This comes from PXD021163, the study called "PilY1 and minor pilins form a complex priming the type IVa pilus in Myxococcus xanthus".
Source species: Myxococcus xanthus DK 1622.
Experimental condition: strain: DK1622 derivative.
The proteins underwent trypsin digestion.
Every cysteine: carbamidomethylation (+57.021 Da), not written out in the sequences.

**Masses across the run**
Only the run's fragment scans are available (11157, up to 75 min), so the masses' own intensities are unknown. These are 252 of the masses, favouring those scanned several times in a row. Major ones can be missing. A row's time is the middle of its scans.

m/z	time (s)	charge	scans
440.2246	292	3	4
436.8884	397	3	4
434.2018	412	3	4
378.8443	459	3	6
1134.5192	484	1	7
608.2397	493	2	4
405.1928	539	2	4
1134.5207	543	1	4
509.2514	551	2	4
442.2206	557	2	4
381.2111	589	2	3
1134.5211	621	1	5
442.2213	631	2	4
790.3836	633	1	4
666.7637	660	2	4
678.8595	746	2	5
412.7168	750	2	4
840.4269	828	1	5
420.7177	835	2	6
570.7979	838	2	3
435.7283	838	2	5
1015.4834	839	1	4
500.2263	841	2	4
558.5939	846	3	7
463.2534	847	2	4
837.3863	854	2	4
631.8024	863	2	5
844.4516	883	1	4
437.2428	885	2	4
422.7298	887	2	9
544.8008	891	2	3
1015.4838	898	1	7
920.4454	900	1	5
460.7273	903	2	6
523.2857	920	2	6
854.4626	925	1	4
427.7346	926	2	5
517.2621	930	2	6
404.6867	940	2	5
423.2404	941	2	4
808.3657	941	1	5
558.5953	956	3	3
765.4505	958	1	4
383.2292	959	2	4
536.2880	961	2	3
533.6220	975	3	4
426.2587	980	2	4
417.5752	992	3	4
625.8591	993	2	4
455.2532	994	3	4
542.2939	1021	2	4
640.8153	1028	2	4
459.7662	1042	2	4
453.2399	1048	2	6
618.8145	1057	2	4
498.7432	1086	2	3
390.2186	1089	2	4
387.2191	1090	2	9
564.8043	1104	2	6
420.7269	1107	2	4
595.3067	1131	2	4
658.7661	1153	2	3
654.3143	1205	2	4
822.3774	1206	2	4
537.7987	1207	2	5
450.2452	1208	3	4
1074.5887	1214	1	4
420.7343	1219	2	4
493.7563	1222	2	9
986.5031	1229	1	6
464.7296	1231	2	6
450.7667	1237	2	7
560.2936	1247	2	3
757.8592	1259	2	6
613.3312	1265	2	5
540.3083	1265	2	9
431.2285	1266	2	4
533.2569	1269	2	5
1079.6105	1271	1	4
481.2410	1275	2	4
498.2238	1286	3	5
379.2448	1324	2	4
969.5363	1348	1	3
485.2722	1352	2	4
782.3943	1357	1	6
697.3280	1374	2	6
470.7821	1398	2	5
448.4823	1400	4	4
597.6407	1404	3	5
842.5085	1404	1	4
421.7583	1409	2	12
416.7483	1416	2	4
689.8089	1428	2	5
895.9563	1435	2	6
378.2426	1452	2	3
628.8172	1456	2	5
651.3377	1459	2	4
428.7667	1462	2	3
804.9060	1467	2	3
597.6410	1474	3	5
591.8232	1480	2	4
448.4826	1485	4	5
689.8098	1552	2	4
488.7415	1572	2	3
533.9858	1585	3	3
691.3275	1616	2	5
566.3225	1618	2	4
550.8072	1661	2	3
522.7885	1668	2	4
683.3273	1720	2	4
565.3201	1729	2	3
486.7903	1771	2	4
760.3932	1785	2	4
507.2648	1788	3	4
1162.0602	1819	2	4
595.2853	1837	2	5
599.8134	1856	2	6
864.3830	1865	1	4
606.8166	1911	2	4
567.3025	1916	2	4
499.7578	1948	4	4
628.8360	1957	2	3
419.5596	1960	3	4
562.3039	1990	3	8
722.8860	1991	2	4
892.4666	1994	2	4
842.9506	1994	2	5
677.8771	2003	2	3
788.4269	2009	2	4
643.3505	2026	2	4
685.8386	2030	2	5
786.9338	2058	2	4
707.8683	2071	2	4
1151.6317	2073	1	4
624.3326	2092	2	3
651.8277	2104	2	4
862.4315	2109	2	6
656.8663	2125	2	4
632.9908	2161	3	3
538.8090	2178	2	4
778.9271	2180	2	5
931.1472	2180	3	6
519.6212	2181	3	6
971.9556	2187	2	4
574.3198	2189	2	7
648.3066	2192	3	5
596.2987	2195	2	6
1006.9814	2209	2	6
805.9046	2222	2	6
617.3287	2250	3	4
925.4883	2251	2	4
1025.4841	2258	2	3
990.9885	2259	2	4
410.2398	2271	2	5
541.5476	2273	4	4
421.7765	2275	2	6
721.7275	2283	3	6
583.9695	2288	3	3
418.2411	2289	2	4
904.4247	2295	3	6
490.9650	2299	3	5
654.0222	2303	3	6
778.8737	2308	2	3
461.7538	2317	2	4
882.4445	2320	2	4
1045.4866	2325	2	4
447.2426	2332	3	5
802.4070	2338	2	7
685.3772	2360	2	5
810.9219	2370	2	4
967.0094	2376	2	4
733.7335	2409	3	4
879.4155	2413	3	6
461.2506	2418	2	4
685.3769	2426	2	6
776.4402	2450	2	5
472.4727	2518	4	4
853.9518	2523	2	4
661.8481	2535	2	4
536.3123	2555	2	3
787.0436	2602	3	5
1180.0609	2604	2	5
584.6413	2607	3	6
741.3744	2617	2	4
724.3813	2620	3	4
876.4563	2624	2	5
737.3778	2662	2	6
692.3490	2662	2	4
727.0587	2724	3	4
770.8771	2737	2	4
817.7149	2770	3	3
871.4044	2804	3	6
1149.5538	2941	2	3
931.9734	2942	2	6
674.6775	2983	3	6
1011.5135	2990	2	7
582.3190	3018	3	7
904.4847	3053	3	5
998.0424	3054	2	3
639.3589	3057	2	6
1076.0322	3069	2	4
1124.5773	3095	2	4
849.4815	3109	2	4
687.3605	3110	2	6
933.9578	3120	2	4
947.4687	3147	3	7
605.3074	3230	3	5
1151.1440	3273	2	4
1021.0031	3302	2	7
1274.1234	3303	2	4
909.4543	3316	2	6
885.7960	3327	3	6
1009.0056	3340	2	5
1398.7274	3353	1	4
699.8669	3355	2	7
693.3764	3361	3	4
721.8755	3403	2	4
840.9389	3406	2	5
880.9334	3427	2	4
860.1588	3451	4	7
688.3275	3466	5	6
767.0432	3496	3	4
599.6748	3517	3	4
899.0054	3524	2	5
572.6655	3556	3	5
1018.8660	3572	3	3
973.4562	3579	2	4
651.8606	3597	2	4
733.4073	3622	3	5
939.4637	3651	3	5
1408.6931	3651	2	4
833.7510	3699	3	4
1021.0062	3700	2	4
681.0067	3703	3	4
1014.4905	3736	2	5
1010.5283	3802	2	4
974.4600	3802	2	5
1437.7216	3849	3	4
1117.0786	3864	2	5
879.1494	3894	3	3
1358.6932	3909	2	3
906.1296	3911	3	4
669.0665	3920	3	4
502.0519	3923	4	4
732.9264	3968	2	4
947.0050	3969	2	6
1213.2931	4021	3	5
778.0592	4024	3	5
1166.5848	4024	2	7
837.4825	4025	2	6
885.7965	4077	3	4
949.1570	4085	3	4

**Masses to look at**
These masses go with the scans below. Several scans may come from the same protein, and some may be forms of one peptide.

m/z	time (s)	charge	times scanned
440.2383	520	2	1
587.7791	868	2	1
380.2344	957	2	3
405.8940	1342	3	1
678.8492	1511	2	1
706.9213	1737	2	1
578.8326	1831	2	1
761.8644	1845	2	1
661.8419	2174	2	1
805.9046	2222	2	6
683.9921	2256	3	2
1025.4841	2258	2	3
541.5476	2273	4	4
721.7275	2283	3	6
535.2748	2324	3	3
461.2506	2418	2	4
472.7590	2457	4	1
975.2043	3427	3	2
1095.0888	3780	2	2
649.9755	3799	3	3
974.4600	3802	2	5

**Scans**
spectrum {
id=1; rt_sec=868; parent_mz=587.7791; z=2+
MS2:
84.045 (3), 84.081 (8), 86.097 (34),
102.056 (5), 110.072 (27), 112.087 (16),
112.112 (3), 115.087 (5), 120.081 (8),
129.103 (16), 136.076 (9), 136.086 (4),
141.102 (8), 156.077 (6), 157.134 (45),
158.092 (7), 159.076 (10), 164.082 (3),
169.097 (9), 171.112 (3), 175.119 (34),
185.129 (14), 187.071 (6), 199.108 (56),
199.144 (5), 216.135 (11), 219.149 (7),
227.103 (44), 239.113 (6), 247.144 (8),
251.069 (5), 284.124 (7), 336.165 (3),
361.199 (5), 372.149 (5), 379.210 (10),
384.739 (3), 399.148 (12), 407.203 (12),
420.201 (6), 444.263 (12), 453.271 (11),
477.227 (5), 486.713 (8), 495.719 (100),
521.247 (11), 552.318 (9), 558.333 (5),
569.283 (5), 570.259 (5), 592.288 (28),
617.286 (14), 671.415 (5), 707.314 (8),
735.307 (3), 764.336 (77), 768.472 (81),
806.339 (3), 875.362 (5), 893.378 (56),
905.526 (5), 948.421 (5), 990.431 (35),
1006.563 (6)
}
Likeliest peptide: ALPEGDATMNR
Match confidence: high, 99%
Source protein: Putative K(+)-stimulated pyrophosphate-energized sodium pump (hppA, Q1DBQ0)
Ion assignments: 175.12 is y1, 420.20 is y3, 521.25 is y4, 592.29 is y5, 707.31 is y6, 764.34 is y7, 893.38 is y8, 990.43 is y9, 495.72 is y9++, 185.13 is b2, 158.09 is y1-NH3, 875.36 is y8-H2O, 486.71 is y9-H2O++, 157.13 is a2, 159.08 is internal EG-CO, 187.07 is internal EG, 199.11 is internal PE-CO, 227.10 is internal PE, 284.12 is internal PEG, 399.15 is internal PEGD, 84.05 is immonium E-H2O, 86.10 is immonium L/I, 102.06 is immonium E, 112.09 is immonium R-NH3

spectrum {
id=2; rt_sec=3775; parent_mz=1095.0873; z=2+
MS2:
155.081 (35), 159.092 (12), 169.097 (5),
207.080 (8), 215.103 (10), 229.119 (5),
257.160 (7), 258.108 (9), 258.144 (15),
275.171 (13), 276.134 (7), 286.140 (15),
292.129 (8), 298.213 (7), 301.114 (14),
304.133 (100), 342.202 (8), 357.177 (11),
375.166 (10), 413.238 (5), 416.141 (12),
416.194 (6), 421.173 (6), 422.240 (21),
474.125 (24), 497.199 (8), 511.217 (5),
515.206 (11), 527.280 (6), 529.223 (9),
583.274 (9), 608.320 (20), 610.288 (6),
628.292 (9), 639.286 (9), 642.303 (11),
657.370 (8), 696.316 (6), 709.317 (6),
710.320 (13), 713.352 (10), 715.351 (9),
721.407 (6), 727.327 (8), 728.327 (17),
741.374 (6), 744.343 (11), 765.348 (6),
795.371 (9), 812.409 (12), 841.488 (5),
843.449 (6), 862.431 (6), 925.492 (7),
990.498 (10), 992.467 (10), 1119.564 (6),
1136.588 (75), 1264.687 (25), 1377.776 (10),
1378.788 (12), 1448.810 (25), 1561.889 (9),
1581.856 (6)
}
Likeliest peptide: VDGQDLLALKPGFNIWFQK
Match confidence: high, 99%
Source protein: Porin (MXAN_5855, Q1D031)
Ion assignments: 275.17 is y2, 422.24 is y3, 608.32 is y4, 721.41 is y5, 1136.59 is y9, 1264.69 is y10, 1377.78 is y11, 1448.81 is y12, 1561.89 is y13, 215.10 is b2, 515.21 is b5, 628.29 is b6, 741.37 is b7, 812.41 is b8, 925.49 is b9, 1581.86 is b15, 257.16 is y2-H2O, 258.14 is y2-NH3, 1119.56 is y9-NH3, 497.20 is b5-H2O, 610.29 is b6-H2O, 298.21 is internal LLA, 301.11 is internal DGQ, 342.20 is internal DLL, 357.18 is internal QDL, 413.24 is internal DLLA, 416.14 is internal DGQD, 416.19 is internal PGFN, 715.35 is internal PGFNIW, 159.09 is immonium W, 1378.79 is y11 isotope

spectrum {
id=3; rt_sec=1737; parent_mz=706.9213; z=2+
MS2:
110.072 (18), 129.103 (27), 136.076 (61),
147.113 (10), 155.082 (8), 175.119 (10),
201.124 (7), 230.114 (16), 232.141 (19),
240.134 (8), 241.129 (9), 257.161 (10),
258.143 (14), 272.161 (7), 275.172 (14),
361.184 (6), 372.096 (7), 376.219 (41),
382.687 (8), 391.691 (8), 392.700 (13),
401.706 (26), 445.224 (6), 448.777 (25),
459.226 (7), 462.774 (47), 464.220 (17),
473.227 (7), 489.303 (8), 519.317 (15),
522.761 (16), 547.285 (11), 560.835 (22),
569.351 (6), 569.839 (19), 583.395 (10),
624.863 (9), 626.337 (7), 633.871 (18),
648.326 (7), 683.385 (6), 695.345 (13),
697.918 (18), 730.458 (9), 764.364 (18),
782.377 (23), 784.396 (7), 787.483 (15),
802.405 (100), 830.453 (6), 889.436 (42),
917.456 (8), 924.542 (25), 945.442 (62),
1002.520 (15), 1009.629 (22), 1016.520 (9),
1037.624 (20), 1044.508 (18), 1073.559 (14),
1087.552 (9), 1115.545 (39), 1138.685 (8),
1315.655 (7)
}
Likeliest peptide: TRLLVFGHITQK
Match confidence: high, 99%
Source protein: Porin (MXAN_5855, Q1D031)
Ion assignments: 147.11 is y1, 275.17 is y2, 376.22 is y3, 489.30 is y4, 683.39 is y6, 830.45 is y7, 583.40 is b5, 730.46 is b6, 787.48 is b7, 924.54 is b8, 462.77 is b8++, 1037.62 is b9, 519.32 is b9++, 569.84 is b10++, 633.87 is b11++, 129.10 is y1-H2O, 257.16 is y2-H2O, 258.14 is y2-NH3, 241.13 is b2-NH3, 560.84 is b10-H2O++, 624.86 is b11-H2O++, 1009.63 is a9, 697.92 is precursor-H2O++, 110.07 is immonium H
Probable co-eluting peptide: RGPPTADSYVALSPGTSVEGR [z=3] - 175.12 is y1, 232.14 is y2, 361.18 is y3, 547.29 is y5, 695.35 is b7, 782.38 is b8, 802.41 is y8, 889.44 is y9, 945.44 is b9, 1002.52 is y10, 1044.51 is b10, 1073.56 is y11, 1115.55 is b11

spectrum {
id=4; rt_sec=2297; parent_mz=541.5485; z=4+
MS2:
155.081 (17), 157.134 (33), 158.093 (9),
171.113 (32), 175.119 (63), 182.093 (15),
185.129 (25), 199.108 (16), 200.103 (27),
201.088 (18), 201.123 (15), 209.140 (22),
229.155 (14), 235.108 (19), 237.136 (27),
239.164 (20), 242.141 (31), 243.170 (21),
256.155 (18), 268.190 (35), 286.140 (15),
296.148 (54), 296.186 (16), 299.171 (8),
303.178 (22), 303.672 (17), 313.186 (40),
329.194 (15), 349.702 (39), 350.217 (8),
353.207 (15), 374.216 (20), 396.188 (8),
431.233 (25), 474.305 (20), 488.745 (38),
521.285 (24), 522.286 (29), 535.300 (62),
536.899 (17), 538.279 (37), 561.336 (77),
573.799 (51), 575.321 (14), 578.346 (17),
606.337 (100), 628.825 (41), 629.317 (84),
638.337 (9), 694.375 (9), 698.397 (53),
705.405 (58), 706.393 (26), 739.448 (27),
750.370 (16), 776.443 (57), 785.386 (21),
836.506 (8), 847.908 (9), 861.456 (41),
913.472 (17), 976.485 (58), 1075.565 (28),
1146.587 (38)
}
Likeliest peptide: HVLQGAVALQAVDYHSSLVR
Match confidence: high, 99%
Source protein: Porin (MXAN_5855, Q1D031)
Ion assignments: 175.12 is y1, 474.31 is y4, 561.34 is y5, 698.40 is y6, 349.70 is y6++, 861.46 is y7, 431.23 is y7++, 976.49 is y8, 488.75 is y8++, 538.28 is y9++, 1146.59 is y10, 573.80 is y10++, 694.38 is y12++, 237.14 is b2, 350.22 is b3, 535.30 is b5, 606.34 is b6, 303.67 is b6++, 705.41 is b7, 353.21 is b7++, 776.44 is b8, 158.09 is y1-NH3, 628.83 is y11-H2O++, 629.32 is y11-NH3++, 209.14 is a2, 578.35 is a6, 157.13 is internal AL-CO, 171.11 is internal AV, 185.13 is internal AL, 200.10 is internal QA, 201.12 is internal SL, 286.14 is internal AVD, 299.17 is internal LQG, 313.19 is internal ALQ

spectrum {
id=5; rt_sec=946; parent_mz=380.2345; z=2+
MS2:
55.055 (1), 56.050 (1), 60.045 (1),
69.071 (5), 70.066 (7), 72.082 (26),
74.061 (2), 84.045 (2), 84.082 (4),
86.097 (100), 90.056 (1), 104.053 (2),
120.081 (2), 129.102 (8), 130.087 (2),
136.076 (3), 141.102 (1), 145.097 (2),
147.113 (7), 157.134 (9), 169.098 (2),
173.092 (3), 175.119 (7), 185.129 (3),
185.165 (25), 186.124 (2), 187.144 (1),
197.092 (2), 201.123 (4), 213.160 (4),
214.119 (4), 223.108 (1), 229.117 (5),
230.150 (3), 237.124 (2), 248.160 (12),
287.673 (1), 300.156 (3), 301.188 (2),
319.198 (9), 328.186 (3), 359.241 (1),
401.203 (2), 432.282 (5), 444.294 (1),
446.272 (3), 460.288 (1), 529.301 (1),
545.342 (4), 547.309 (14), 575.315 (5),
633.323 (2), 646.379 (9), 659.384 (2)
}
Likeliest peptide: IVDIATK
Match confidence: high, 99%
Source protein: Putative K(+)-stimulated pyrophosphate-energized sodium pump (hppA, Q1DBQ0)
Ion assignments: 147.11 is y1, 248.16 is y2, 319.20 is y3, 432.28 is y4, 547.31 is y5, 646.38 is y6, 213.16 is b2, 328.19 is b3, 129.10 is y1-H2O, 130.09 is y1-NH3, 230.15 is y2-H2O, 301.19 is y3-H2O, 529.30 is y5-H2O, 185.17 is a2, 145.10 is internal AT-CO, 157.13 is internal IA-CO, 173.09 is internal AT, 185.13 is internal IA, 201.12 is internal DI-CO, 229.12 is internal DI, 300.16 is internal DIA, 401.20 is internal DIAT, 72.08 is immonium V, 74.06 is immonium T, 84.08 is immonium K-NH3, 86.10 is immonium L/I

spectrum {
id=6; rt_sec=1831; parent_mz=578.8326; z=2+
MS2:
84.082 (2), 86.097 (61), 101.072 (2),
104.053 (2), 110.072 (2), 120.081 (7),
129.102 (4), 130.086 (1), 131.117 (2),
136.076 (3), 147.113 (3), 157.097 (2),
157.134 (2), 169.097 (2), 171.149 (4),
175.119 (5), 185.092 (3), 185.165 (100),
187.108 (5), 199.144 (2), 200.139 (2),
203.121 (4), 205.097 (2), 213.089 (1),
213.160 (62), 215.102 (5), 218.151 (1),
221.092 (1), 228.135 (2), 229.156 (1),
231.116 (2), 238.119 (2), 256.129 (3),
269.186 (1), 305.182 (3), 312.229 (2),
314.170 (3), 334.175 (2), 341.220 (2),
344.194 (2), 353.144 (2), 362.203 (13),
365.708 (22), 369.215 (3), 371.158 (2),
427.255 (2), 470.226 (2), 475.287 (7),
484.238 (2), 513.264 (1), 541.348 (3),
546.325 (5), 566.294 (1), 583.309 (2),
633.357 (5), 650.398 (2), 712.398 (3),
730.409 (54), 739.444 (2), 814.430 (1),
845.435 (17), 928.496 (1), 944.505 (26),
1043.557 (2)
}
Likeliest peptide: LVVDPSAIGSAK
Match confidence: high, 99%
Source protein: Putative K(+)-stimulated pyrophosphate-energized sodium pump (hppA, Q1DBQ0)
Ion assignments: 147.11 is y1, 218.15 is y2, 305.18 is y3, 362.20 is y4, 475.29 is y5, 546.33 is y6, 633.36 is y7, 730.41 is y8, 365.71 is y8++, 845.44 is y9, 944.51 is y10, 213.16 is b2, 312.23 is b3, 427.26 is b4, 129.10 is y1-H2O, 130.09 is y1-NH3, 200.14 is y2-H2O, 344.19 is y4-H2O, 712.40 is y8-H2O, 185.17 is a2, 157.10 is internal PS-CO, 171.15 is internal VV-CO, 185.09 is internal PS, 187.11 is internal VD-CO, 199.14 is internal VV, 213.09 is internal DP, 215.10 is internal VD, 238.12 is internal PSA-H2O, 256.13 is internal PSA, 314.17 is internal VVD, 369.22 is internal PSAI, 371.16 is internal DPSA, 513.26 is internal PSAIGS, 84.08 is immonium K-NH3, 86.10 is immonium L/I

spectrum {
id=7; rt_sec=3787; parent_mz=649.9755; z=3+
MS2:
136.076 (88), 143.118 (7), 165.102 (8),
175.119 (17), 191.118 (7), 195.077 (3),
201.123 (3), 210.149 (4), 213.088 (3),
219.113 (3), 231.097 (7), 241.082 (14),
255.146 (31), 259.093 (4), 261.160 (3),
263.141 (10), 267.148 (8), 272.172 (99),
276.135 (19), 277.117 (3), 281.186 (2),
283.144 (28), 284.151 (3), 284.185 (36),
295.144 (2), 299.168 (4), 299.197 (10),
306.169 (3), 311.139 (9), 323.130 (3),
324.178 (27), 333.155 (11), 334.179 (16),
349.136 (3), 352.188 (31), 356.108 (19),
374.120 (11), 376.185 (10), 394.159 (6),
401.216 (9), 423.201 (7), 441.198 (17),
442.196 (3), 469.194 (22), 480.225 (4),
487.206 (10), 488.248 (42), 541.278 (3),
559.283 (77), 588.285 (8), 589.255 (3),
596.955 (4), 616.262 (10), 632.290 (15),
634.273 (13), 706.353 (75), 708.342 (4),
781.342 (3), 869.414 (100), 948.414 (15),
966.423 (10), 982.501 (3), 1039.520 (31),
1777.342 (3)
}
Likeliest peptide: EEDLFFQGIYFASEPR
Match confidence: high, 99%
Source protein: Porin (MXAN_5855, Q1D031)
Ion assignments: 175.12 is y1, 272.17 is y2, 401.22 is y3, 488.25 is y4, 559.28 is y5, 706.35 is y6, 869.41 is y7, 982.50 is y8, 1039.52 is y9, 259.09 is b2, 374.12 is b3, 487.21 is b4, 634.27 is b5, 781.34 is b6, 966.42 is b8, 255.15 is y2-NH3, 541.28 is y5-H2O, 241.08 is b2-H2O, 356.11 is b3-H2O, 469.19 is b4-H2O, 616.26 is b5-H2O, 948.41 is b8-H2O, 231.10 is a2, 191.12 is internal FA-CO, 219.11 is internal FA, 261.16 is internal LF, 267.15 is internal FF-CO, 276.14 is internal FQ, 283.14 is internal YF-CO, 295.14 is internal FF, 311.14 is internal YF, 333.16 is internal FQG, 334.18 is internal GIY, 376.19 is internal DLF, 423.20 is internal FFQ, 480.23 is internal FFQG, 136.08 is immonium Y

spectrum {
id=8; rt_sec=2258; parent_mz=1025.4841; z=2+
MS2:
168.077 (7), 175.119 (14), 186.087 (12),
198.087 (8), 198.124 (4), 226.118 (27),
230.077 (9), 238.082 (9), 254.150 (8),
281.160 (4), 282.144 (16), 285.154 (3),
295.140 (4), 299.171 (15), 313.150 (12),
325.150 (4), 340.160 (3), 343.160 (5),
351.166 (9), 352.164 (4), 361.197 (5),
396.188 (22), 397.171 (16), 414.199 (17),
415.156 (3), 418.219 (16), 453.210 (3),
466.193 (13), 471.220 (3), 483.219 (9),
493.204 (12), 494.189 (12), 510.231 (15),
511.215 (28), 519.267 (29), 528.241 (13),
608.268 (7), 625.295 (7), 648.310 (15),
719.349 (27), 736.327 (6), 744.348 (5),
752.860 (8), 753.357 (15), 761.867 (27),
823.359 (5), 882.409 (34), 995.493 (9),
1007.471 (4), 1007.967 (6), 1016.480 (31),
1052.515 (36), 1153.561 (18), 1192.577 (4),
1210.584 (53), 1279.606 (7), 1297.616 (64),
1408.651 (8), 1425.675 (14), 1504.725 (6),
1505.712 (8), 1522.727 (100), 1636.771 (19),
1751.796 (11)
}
Likeliest peptide: QGLDNPQSGTGLYAETGWR
Match confidence: high, 99%
Source protein: Porin (MXAN_5855, Q1D031)
Ion assignments: 175.12 is y1, 361.20 is y2, 418.22 is y3, 519.27 is y4, 648.31 is y5, 719.35 is y6, 882.41 is y7, 995.49 is y8, 1052.52 is y9, 1153.56 is y10, 1210.58 is y11, 1297.62 is y12, 1425.68 is y13, 1522.73 is y14, 761.87 is y14++, 1636.77 is y15, 1751.80 is y16, 186.09 is b2, 299.17 is b3, 414.20 is b4, 528.24 is b5, 625.30 is b6, 753.36 is b7, 1192.58 is y11-H2O, 1279.61 is y12-H2O, 1408.65 is y13-NH3, 1504.73 is y14-H2O, 1505.71 is y14-NH3, 752.86 is y14-H2O++, 168.08 is b2-H2O, 281.16 is b3-H2O, 282.14 is b3-NH3, 396.19 is b4-H2O, 397.17 is b4-NH3, 510.23 is b5-H2O, 511.22 is b5-NH3, 608.27 is b6-NH3, 736.33 is b7-NH3, 823.36 is b8-NH3, 1016.48 is precursor-H2O++, 198.12 is internal PQ-CO, 226.12 is internal PQ, 230.08 is internal DN, 295.14 is internal PQS-H2O, 313.15 is internal PQS, 340.16 is internal NPQ, 343.16 is internal LDN, 471.22 is internal PQSGT

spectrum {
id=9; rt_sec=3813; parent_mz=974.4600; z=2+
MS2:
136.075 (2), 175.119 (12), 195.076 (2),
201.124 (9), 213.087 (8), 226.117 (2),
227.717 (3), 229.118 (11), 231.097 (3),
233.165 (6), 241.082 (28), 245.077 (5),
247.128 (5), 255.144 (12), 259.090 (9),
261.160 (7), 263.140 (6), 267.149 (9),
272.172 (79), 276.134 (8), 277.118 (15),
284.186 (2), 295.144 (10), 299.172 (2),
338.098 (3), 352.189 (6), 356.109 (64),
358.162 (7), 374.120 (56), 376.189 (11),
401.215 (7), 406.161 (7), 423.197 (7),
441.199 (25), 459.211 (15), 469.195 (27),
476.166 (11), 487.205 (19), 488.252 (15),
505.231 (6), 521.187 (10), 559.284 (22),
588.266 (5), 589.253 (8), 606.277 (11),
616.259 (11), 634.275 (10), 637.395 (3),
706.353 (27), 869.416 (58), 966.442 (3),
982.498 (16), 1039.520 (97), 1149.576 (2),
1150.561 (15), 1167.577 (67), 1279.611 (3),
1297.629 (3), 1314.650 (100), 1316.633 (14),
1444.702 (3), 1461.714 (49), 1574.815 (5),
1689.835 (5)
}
Same neutral mass as scan 7, at another charge and at about the same time. Shared peaks include scan 7's y2, y3, y4, y5, y6, y7, y8 and y9.
Likeliest peptide: EEDLFFQGIYFASEPR
Match confidence: high, 99%
Source protein: Porin (MXAN_5855, Q1D031)
Ion assignments: 175.12 is y1, 272.17 is y2, 401.22 is y3, 488.25 is y4, 559.28 is y5, 706.35 is y6, 869.42 is y7, 982.50 is y8, 1039.52 is y9, 1167.58 is y10, 1314.65 is y11, 1461.71 is y12, 1574.82 is y13, 1689.84 is y14, 259.09 is b2, 374.12 is b3, 487.21 is b4, 634.28 is b5, 255.14 is y2-NH3, 1149.58 is y10-H2O, 1150.56 is y10-NH3, 1297.63 is y11-NH3, 1444.70 is y12-NH3, 241.08 is b2-H2O, 356.11 is b3-H2O, 469.20 is b4-H2O, 616.26 is b5-H2O, 231.10 is a2, 459.21 is a4, 606.28 is a5, 201.12 is internal DL-CO, 229.12 is internal DL, 233.17 is internal LF-CO, 245.08 is internal ED, 261.16 is internal LF, 267.15 is internal FF-CO, 276.13 is internal FQ, 295.14 is internal FF, 299.17 is internal QGI, 358.16 is internal EDL, 376.19 is internal DLF, 505.23 is internal EDLF, 136.08 is immonium Y

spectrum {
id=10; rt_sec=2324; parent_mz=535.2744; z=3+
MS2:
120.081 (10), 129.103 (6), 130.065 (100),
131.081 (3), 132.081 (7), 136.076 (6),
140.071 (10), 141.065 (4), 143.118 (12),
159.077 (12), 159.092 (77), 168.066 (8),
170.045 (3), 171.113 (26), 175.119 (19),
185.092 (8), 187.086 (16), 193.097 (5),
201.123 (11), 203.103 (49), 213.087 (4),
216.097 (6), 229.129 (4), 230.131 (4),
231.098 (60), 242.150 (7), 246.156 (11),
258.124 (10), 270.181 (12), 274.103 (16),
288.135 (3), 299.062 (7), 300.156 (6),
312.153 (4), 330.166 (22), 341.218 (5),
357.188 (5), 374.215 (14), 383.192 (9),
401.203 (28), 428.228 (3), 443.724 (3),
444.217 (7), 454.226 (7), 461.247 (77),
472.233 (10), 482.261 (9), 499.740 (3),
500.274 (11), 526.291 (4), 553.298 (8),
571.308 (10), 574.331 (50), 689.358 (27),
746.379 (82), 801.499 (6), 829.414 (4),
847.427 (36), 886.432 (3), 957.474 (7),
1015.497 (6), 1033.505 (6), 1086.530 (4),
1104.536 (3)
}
Likeliest peptide: TEVAVAWTGDISQAR
Match confidence: high, 99%
Source protein: Porin (MXAN_5855, Q1D031)
Ion assignments: 175.12 is y1, 246.16 is y2, 374.22 is y3, 461.25 is y4, 574.33 is y5, 689.36 is y6, 746.38 is y7, 847.43 is y8, 1033.51 is y9, 1104.54 is y10, 231.10 is b2, 330.17 is b3, 401.20 is b4, 500.27 is b5, 571.31 is b6, 229.13 is y2-NH3, 357.19 is y3-NH3, 444.22 is y4-NH3, 829.41 is y8-H2O, 1015.50 is y9-H2O, 1086.53 is y10-H2O, 213.09 is b2-H2O, 312.15 is b3-H2O, 383.19 is b4-H2O, 482.26 is b5-H2O, 553.30 is b6-H2O, 203.10 is a2, 131.08 is internal TG-CO, 141.07 is internal TG-H2O, 143.12 is internal VA-CO, 159.08 is internal TG, 171.11 is internal VA, 201.12 is internal IS, 216.10 is internal SQ, 230.13 is internal AW-CO, 242.15 is internal AVA, 258.12 is internal AW, 270.18 is internal VAV, 274.10 is internal TGD, 288.14 is internal WT, 300.16 is internal EVA, 341.22 is internal VAVA, 428.23 is internal AVAW, 159.09 is immonium W

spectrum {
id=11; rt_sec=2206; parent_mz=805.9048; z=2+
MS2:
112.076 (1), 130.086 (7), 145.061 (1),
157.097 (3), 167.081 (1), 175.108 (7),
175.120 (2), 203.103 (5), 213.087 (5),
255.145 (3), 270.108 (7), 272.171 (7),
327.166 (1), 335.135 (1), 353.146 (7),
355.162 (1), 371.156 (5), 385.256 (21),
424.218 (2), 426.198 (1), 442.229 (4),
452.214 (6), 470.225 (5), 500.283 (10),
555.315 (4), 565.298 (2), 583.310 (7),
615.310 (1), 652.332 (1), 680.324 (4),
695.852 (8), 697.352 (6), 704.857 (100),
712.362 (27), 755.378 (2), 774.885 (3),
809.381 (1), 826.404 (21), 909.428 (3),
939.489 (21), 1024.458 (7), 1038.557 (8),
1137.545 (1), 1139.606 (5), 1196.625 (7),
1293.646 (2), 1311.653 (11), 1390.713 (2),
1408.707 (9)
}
Likeliest peptide: TTPDGTVLNPDDLPR
Match confidence: high, 99%
Source protein: Porin (MXAN_5855, Q1D031)
Ion assignments: 175.12 is y1, 272.17 is y2, 385.26 is y3, 500.28 is y4, 615.31 is y5, 712.36 is y6, 826.40 is y7, 939.49 is y8, 1038.56 is y9, 1139.61 is y10, 1196.63 is y11, 1311.65 is y12, 1408.71 is y13, 704.86 is y13++, 755.38 is y14++, 203.10 is b2, 255.15 is y2-NH3, 809.38 is y7-NH3, 1293.65 is y12-H2O, 695.85 is y13-H2O++, 175.11 is a2, 213.09 is internal PD, 270.11 is internal PDG, 371.16 is internal TPDG, 470.23 is internal PDGTV, 583.31 is internal PDGTVL

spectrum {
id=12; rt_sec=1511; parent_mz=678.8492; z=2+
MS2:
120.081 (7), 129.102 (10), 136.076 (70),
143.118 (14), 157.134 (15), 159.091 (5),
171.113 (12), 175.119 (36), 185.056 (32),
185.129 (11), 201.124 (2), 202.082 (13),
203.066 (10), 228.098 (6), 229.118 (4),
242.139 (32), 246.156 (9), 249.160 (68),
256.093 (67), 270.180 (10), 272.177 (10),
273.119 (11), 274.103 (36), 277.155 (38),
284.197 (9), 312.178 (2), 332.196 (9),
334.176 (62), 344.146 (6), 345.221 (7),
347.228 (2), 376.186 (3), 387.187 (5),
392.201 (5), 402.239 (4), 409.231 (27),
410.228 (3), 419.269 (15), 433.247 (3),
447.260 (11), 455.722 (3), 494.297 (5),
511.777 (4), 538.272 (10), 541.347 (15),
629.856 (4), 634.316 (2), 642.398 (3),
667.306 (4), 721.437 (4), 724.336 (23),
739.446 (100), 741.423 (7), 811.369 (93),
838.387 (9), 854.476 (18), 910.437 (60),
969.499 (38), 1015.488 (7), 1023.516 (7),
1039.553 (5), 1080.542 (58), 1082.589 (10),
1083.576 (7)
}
Likeliest peptide: YLGLVSGEEPHR
Match confidence: high, 99%
Source protein: Cytochrome c-type biogenesis protein CcmF (ccmF, Q1D7C1)
Ion assignments: 175.12 is y1, 312.18 is y2, 409.23 is y3, 538.27 is y4, 724.34 is y6, 811.37 is y7, 910.44 is y8, 455.72 is y8++, 1023.52 is y9, 1080.54 is y10, 277.16 is b2, 334.18 is b3, 447.26 is b4, 392.20 is y3-NH3, 249.16 is a2, 143.12 is internal LG-CO, 171.11 is internal LG, 256.09 is internal SGE-H2O, 270.18 is internal GLV, 274.10 is internal SGE, 284.20 is internal LGL, 136.08 is immonium Y

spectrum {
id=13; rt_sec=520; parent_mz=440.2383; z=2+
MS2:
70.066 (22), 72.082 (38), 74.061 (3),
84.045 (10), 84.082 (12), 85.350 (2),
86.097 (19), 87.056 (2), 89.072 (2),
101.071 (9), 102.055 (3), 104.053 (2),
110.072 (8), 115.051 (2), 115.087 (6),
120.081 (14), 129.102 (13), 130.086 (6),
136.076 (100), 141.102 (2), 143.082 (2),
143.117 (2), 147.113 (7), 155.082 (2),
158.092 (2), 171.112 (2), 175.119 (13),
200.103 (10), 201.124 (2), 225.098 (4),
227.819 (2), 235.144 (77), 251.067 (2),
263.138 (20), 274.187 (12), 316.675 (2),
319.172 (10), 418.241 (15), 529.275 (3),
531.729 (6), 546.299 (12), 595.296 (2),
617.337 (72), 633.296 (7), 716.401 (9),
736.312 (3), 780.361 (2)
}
Likeliest peptide: YVAQVGSR
Match confidence: high, 99%
Source protein: Cytochrome c-type biogenesis protein CcmF (ccmF, Q1D7C1)
Ion assignments: 175.12 is y1, 319.17 is y3, 418.24 is y4, 546.30 is y5, 617.34 is y6, 716.40 is y7, 263.14 is b2, 158.09 is y1-NH3, 529.28 is y5-NH3, 235.14 is a2, 143.12 is internal VA-CO, 171.11 is internal VA, 200.10 is internal AQ, 72.08 is immonium V, 84.05 is immonium Q-NH3, 101.07 is immonium Q, 136.08 is immonium Y

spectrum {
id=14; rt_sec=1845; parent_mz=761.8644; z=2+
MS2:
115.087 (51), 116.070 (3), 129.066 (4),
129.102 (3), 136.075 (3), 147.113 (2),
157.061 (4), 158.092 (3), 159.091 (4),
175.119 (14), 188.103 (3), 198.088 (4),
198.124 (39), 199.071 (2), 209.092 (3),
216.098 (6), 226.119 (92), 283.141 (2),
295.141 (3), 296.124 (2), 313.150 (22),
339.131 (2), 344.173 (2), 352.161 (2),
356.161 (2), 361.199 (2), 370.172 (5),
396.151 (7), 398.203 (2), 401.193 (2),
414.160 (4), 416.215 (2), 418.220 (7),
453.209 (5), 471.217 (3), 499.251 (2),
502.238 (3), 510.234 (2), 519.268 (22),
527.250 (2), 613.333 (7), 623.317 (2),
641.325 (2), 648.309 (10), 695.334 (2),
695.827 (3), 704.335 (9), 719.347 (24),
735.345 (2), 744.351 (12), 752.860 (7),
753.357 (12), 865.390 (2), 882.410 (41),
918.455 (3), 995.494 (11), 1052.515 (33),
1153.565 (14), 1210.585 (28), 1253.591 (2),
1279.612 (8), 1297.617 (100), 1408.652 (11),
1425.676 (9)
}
Relative to scan 8, this peptide measures about 527.24 Da lighter. Recurring here: scan 8's y6, y7, y8, y9, y10, y11, y12 and y13. Shifted by that mass: scan 8's b7 to 226.12 (b2 here).
Likeliest peptide: PQSGTGLYAETGWR
Match confidence: high, 99%
Source protein: Porin (MXAN_5855, Q1D031)
Ion assignments: 175.12 is y1, 361.20 is y2, 418.22 is y3, 519.27 is y4, 648.31 is y5, 719.35 is y6, 882.41 is y7, 995.49 is y8, 1052.52 is y9, 1153.57 is y10, 1210.59 is y11, 1297.62 is y12, 1425.68 is y13, 226.12 is b2, 313.15 is b3, 370.17 is b4, 471.22 is b5, 641.33 is b7, 158.09 is y1-NH3, 344.17 is y2-NH3, 401.19 is y3-NH3, 502.24 is y4-NH3, 865.39 is y7-NH3, 1279.61 is y12-H2O, 1408.65 is y13-NH3, 704.34 is y13-H2O++, 209.09 is b2-NH3, 295.14 is b3-H2O, 296.12 is b3-NH3, 352.16 is b4-H2O, 453.21 is b5-H2O, 510.23 is b6-H2O, 623.32 is b7-H2O, 198.12 is a2, 613.33 is a7, 752.86 is precursor-H2O++, 753.36 is precursor-NH3++, 188.10 is internal QS-CO, 198.09 is internal QS-H2O, 216.10 is internal QS, 136.08 is immonium Y, 159.09 is immonium W

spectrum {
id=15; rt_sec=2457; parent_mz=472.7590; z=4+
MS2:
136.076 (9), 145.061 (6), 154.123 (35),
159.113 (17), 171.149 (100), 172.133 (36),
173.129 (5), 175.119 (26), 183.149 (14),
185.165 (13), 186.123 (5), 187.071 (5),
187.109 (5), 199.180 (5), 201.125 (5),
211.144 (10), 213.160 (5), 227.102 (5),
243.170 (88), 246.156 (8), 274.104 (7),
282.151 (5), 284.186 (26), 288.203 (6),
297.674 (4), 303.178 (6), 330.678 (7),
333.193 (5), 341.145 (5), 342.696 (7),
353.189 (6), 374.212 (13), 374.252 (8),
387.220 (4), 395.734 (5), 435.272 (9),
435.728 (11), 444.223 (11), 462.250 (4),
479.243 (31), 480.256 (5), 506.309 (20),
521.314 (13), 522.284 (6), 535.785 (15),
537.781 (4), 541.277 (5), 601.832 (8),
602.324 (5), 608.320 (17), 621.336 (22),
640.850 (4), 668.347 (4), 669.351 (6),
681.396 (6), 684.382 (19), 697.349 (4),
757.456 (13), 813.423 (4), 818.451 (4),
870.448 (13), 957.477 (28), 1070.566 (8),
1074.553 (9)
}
Likeliest peptide: FGKFQPLISGEYFKAR
Match confidence: high, 99%
Source protein: Porin (MXAN_5855, Q1D031)
Ion assignments: 175.12 is y1, 246.16 is y2, 374.25 is y3, 521.31 is y4, 684.38 is y5, 342.70 is y5++, 813.42 is y6, 870.45 is y7, 435.73 is y7++, 957.48 is y8, 479.24 is y8++, 1070.57 is y9, 535.79 is y9++, 640.85 is y11++, 333.19 is b3, 480.26 is b4, 608.32 is b5, 353.19 is b6++, 818.45 is b7, 462.25 is b4-H2O, 274.10 is internal SGE, 136.08 is immonium Y

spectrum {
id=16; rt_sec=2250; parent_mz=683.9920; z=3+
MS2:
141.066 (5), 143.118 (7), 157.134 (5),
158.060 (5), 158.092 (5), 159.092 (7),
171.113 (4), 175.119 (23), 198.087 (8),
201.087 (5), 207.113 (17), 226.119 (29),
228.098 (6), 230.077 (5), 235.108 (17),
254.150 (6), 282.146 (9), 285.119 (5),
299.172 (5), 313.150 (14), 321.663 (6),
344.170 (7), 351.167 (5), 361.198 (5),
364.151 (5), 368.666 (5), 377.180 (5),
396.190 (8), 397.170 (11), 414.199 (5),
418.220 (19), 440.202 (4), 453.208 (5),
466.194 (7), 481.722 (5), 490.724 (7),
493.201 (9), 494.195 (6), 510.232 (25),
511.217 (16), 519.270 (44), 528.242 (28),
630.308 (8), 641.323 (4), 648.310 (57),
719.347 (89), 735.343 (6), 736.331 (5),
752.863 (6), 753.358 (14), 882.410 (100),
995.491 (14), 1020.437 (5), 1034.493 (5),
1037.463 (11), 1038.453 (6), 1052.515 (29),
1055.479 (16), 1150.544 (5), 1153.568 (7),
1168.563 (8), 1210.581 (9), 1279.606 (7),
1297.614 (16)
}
Same neutral mass as scan 8, at another charge and at about the same time. The peaks in common include that scan's y5, y6, y7, y8, y9, y10, y11 and y12.
Likeliest peptide: QGLDNPQSGTGLYAETGWR
Match confidence: high, 99%
Source protein: Porin (MXAN_5855, Q1D031)
Ion assignments: 175.12 is y1, 361.20 is y2, 418.22 is y3, 519.27 is y4, 648.31 is y5, 719.35 is y6, 882.41 is y7, 995.49 is y8, 1052.52 is y9, 1153.57 is y10, 1210.58 is y11, 1297.61 is y12, 299.17 is b3, 414.20 is b4, 528.24 is b5, 753.36 is b7, 1055.48 is b11, 1168.56 is b12, 344.17 is y2-NH3, 351.17 is y6-H2O++, 1279.61 is y12-H2O, 752.86 is y14-H2O++, 282.15 is b3-NH3, 396.19 is b4-H2O, 397.17 is b4-NH3, 510.23 is b5-H2O, 511.22 is b5-NH3, 735.34 is b7-H2O, 736.33 is b7-NH3, 1037.46 is b11-H2O, 1038.45 is b11-NH3, 1150.54 is b12-H2O, 158.09 is a2, 143.12 is internal GL-CO, 171.11 is internal GL, 201.09 is internal AE, 207.11 is internal YA-CO, 226.12 is internal PQ, 230.08 is internal DN, 235.11 is internal YA, 313.15 is internal PQS, 364.15 is internal YAE, 159.09 is immonium W

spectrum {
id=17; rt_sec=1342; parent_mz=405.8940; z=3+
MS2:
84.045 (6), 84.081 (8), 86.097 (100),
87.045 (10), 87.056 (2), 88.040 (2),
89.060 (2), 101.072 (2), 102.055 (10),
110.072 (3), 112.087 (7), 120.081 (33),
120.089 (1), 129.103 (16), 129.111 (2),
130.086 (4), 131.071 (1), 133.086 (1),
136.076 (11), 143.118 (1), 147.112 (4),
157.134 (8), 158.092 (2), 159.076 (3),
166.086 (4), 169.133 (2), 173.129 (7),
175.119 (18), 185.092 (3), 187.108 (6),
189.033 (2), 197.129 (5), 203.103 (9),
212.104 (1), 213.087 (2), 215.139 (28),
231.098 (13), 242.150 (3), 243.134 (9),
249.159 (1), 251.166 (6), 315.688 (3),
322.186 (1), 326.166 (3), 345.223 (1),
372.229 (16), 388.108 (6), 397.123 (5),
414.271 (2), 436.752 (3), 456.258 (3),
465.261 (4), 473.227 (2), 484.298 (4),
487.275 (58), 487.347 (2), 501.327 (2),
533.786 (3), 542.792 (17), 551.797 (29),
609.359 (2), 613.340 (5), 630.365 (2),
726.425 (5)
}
Likeliest peptide: LETELEGLRR
Match confidence: high, 99%
Source protein: Tim44-like domain-containing protein (MXAN_3756, Q1D5Y5)
Ion assignments: 175.12 is y1, 501.33 is y4, 251.17 is y4++, 630.37 is y5, 315.69 is y5++, 372.23 is y6++, 436.75 is y7++, 487.28 is y8++, 551.80 is y9++, 243.13 is b2, 473.23 is b4, 158.09 is y1-NH3, 484.30 is y4-NH3, 613.34 is y5-NH3, 726.43 is y6-NH3, 542.79 is y9-H2O++, 215.14 is a2, 203.10 is internal ET-CO, 213.09 is internal ET-H2O, 231.10 is internal ET, 456.26 is internal EGLR, 84.05 is immonium E-H2O, 86.10 is immonium L/I, 102.06 is immonium E, 112.09 is immonium R-NH3

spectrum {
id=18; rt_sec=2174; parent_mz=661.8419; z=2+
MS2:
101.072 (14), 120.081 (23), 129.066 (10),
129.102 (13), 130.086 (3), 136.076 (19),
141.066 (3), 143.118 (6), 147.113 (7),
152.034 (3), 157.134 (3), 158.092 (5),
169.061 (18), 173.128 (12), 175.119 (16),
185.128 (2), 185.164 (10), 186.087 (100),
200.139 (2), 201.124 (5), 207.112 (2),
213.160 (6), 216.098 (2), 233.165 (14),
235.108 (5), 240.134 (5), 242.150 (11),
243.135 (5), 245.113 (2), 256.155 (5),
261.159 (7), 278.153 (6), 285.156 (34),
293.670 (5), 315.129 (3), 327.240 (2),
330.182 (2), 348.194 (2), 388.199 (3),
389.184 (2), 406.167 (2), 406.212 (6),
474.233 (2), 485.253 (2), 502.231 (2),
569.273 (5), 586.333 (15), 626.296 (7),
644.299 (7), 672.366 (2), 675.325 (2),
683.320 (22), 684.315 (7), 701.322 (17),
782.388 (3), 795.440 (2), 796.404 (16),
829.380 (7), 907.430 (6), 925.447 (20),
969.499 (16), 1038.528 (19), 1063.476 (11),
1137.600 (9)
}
Likeliest peptide: GQVIELGGYQMK
Match confidence: high, 99%
Source protein: Cytochrome c-type biogenesis protein CcmF (ccmF, Q1D7C1)
Ion assignments: 147.11 is y1, 278.15 is y2, 406.21 is y3, 569.27 is y4, 626.30 is y5, 683.32 is y6, 796.40 is y7, 925.45 is y8, 1038.53 is y9, 1137.60 is y10, 186.09 is b2, 285.16 is b3, 129.10 is y1-H2O, 130.09 is y1-NH3, 388.20 is y3-H2O, 389.18 is y3-NH3, 907.43 is y8-H2O, 169.06 is b2-NH3, 158.09 is a2, 185.16 is internal VI-CO, 213.16 is internal VI, 243.14 is internal IE, 101.07 is immonium Q, 136.08 is immonium Y
Probable co-eluting peptide: LFSFQGPGAEDR [z=2] - 175.12 is y1, 261.16 is b2, 348.19 is b3, 644.30 is y6, 701.32 is y7, 829.38 is y8, 1063.48 is y10

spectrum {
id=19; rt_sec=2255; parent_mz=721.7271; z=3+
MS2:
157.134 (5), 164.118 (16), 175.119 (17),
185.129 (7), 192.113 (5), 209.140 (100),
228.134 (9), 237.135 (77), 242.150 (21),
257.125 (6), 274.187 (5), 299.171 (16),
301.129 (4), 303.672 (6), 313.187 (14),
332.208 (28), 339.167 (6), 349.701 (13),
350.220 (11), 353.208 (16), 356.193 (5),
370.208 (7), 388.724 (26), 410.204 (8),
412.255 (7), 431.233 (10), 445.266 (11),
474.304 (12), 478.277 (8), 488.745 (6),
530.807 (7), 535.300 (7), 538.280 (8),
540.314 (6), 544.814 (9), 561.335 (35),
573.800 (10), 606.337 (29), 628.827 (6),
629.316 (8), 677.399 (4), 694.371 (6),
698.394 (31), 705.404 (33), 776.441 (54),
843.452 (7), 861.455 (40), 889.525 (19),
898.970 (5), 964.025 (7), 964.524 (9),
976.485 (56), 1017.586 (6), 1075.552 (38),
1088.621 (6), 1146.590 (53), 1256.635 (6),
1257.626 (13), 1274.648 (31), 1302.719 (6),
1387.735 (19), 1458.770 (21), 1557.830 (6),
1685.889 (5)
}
The same neutral mass as scan 4, in a different charge state. Shared peaks include scan 4's y7, y7++, y8, y8++, y9++, y10, y10++ and y12++.
Likeliest peptide: HVLQGAVALQAVDYHSSLVR
Match confidence: high, 99%
Source protein: Porin (MXAN_5855, Q1D031)
Ion assignments: 175.12 is y1, 274.19 is y2, 474.30 is y4, 561.34 is y5, 698.39 is y6, 349.70 is y6++, 861.46 is y7, 431.23 is y7++, 976.49 is y8, 488.75 is y8++, 1075.55 is y9, 538.28 is y9++, 1146.59 is y10, 573.80 is y10++, 1274.65 is y11, 1387.74 is y12, 694.37 is y12++, 1458.77 is y13, 1557.83 is y14, 1685.89 is y16, 843.45 is y16++, 964.03 is y18++, 237.14 is b2, 350.22 is b3, 478.28 is b4, 535.30 is b5, 606.34 is b6, 303.67 is b6++, 705.40 is b7, 353.21 is b7++, 776.44 is b8, 388.72 is b8++, 889.53 is b9, 445.27 is b9++, 1017.59 is b10, 1088.62 is b11, 544.81 is b11++, 1302.72 is b13, 1256.64 is y11-H2O, 1257.63 is y11-NH3, 628.83 is y11-H2O++, 629.32 is y11-NH3++, 898.97 is y17-NH3++, 332.21 is b3-H2O, 209.14 is a2, 157.13 is internal AL-CO, 185.13 is internal AL, 228.13 is internal GAV, 242.15 is internal LQ, 257.13 is internal QGA, 299.17 is internal LQG, 301.13 is internal YH, 313.19 is internal ALQ, 356.19 is internal QGAV, 370.21 is internal LQGA, 412.26 is internal VALQ, 964.52 is y18++ isotope

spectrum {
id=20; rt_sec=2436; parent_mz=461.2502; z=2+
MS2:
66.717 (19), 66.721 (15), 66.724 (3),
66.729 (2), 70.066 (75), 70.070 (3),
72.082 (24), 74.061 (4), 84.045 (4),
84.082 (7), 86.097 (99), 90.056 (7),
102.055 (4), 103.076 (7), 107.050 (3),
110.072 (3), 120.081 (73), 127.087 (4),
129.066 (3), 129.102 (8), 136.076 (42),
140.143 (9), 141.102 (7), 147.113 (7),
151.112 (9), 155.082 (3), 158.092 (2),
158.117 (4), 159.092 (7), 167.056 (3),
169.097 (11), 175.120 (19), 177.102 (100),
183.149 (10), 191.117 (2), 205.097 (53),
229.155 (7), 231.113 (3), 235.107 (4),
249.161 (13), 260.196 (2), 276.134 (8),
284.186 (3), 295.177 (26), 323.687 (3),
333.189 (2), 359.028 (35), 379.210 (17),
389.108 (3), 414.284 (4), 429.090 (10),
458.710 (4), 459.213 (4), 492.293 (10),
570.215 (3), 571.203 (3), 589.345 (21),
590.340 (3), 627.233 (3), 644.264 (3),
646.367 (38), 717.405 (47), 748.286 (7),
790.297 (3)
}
Likeliest peptide: GFAGPLGFR
Match confidence: high, 99%
Source protein: Porin (MXAN_5855, Q1D031)
Ion assignments: 175.12 is y1, 379.21 is y3, 492.29 is y4, 589.35 is y5, 295.18 is y5++, 646.37 is y6, 323.69 is y6++, 717.41 is y7, 205.10 is b2, 276.13 is b3, 158.09 is y1-NH3, 177.10 is a2, 127.09 is internal GP-CO, 129.07 is internal AG, 155.08 is internal GP, 70.07 is immonium P, 86.10 is immonium L/I, 120.08 is immonium F

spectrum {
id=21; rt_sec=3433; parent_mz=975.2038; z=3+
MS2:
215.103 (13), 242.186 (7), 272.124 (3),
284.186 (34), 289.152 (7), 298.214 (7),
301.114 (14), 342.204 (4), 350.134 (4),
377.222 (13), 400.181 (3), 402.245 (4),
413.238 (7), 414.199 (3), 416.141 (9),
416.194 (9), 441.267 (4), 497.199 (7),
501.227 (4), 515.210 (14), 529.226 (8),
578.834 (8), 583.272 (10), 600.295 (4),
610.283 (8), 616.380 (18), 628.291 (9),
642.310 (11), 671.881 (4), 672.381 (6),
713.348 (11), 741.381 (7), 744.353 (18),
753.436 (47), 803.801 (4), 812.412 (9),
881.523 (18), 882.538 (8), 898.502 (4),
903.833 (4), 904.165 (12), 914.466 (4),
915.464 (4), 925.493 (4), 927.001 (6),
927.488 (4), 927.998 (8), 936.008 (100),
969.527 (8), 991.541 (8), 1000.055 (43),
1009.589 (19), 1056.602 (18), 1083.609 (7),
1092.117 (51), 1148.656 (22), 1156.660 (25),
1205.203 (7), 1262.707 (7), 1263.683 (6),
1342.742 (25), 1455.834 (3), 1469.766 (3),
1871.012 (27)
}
Relative to scan 2, the neutral mass is about 734.43 Da heavier. Shared peaks include scan 2's b2, b5, b6, b7, b8 and b9. Moved by the same mass: scan 2's y2 to 1009.59 (y8 here), y3 to 1156.66 (y9 here), y4 to 1342.74 (y10 here), y5 to 1455.83 (y11 here), y9 to 1871.01 (y15 here).
Likeliest peptide: VDGQDLLALKPGFNIWFQKHTLNLR
Match confidence: high, 99%
Source protein: Porin (MXAN_5855, Q1D031)
Ion assignments: 402.25 is y3, 616.38 is y5, 753.44 is y6, 377.22 is y6++, 881.52 is y7, 441.27 is y7++, 1009.59 is y8, 1156.66 is y9, 578.83 is y9++, 1342.74 is y10, 671.88 is y10++, 1455.83 is y11, 1871.01 is y15, 936.01 is y15++, 1000.06 is y16++, 1056.60 is y17++, 1092.12 is y18++, 1148.66 is y19++, 1205.20 is y20++, 1262.71 is y21++, 903.83 is y23+++, 215.10 is b2, 272.12 is b3, 400.18 is b4, 515.21 is b5, 628.29 is b6, 741.38 is b7, 812.41 is b8, 925.49 is b9, 927.00 is y15-H2O++, 927.49 is y15-NH3++, 991.54 is y16-NH3++, 1083.61 is y18-NH3++, 497.20 is b5-H2O, 610.28 is b6-H2O, 600.30 is a6, 969.53 is precursor-NH3+++, 242.19 is internal LK, 298.21 is internal LLA, 301.11 is internal DGQ, 342.20 is internal DLL, 413.24 is internal DLLA, 414.20 is internal GQDL, 416.14 is internal DGQD, 416.19 is internal PGFN, 672.38 is y10++ isotope, 928.00 is y15-NH3++ isotope

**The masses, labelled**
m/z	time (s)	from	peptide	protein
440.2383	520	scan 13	YVAQVGSR	ccmF
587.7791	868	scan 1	ALPEGDATMNR	hppA
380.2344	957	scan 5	IVDIATK	hppA
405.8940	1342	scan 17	LETELEGLRR	Tim44-like domain-containing protein (Q1D5Y5)
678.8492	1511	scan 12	YLGLVSGEEPHR	ccmF
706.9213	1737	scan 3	TRLLVFGHITQK	Porin (Q1D031)
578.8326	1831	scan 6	LVVDPSAIGSAK	hppA
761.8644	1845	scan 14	PQSGTGLYAETGWR	Porin (Q1D031)
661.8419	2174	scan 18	GQVIELGGYQMK	ccmF
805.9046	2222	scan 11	TTPDGTVLNPDDLPR	Porin (Q1D031)
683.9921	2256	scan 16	QGLDNPQSGTGLYAETGWR	Porin (Q1D031)
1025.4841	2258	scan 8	QGLDNPQSGTGLYAETGWR	Porin (Q1D031)
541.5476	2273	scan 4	HVLQGAVALQAVDYHSSLVR	Porin (Q1D031)
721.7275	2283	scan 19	HVLQGAVALQAVDYHSSLVR	Porin (Q1D031)
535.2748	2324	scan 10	TEVAVAWTGDISQAR	Porin (Q1D031)
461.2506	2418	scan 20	GFAGPLGFR	Porin (Q1D031)
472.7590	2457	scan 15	FGKFQPLISGEYFKAR	Porin (Q1D031)
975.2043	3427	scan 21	VDGQDLLALKPGFNIWFQKHTLNLR	Porin (Q1D031)
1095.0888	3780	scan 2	VDGQDLLALKPGFNIWFQK	Porin (Q1D031)
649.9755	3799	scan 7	EEDLFFQGIYFASEPR	Porin (Q1D031)
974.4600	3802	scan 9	EEDLFFQGIYFASEPR	Porin (Q1D031)

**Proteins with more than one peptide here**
- Scans 1, 5 and 6: 3 peptides of Putative K(+)-stimulated pyrophosphate-energized sodium pump (hppA, Q1DBQ0). These scans cover residues 35-45, 259-270 and 568-574 of its 692 residues.
- Scans 2, 3, 4, 7, 8, 9, 10, 11, 14, 15, 16, 19, 20 and 21: 11 peptides of Porin (MXAN_5855, Q1D031). These scans cover residues 85-96, 147-166, 184-192, 203-217, 230-245 and 298-372 of its 385 residues.
- Scans 12, 13 and 18: 3 peptides of Cytochrome c-type biogenesis protein CcmF (ccmF, Q1D7C1). These scans cover residues 70-77 and 531-554 of its 673 residues.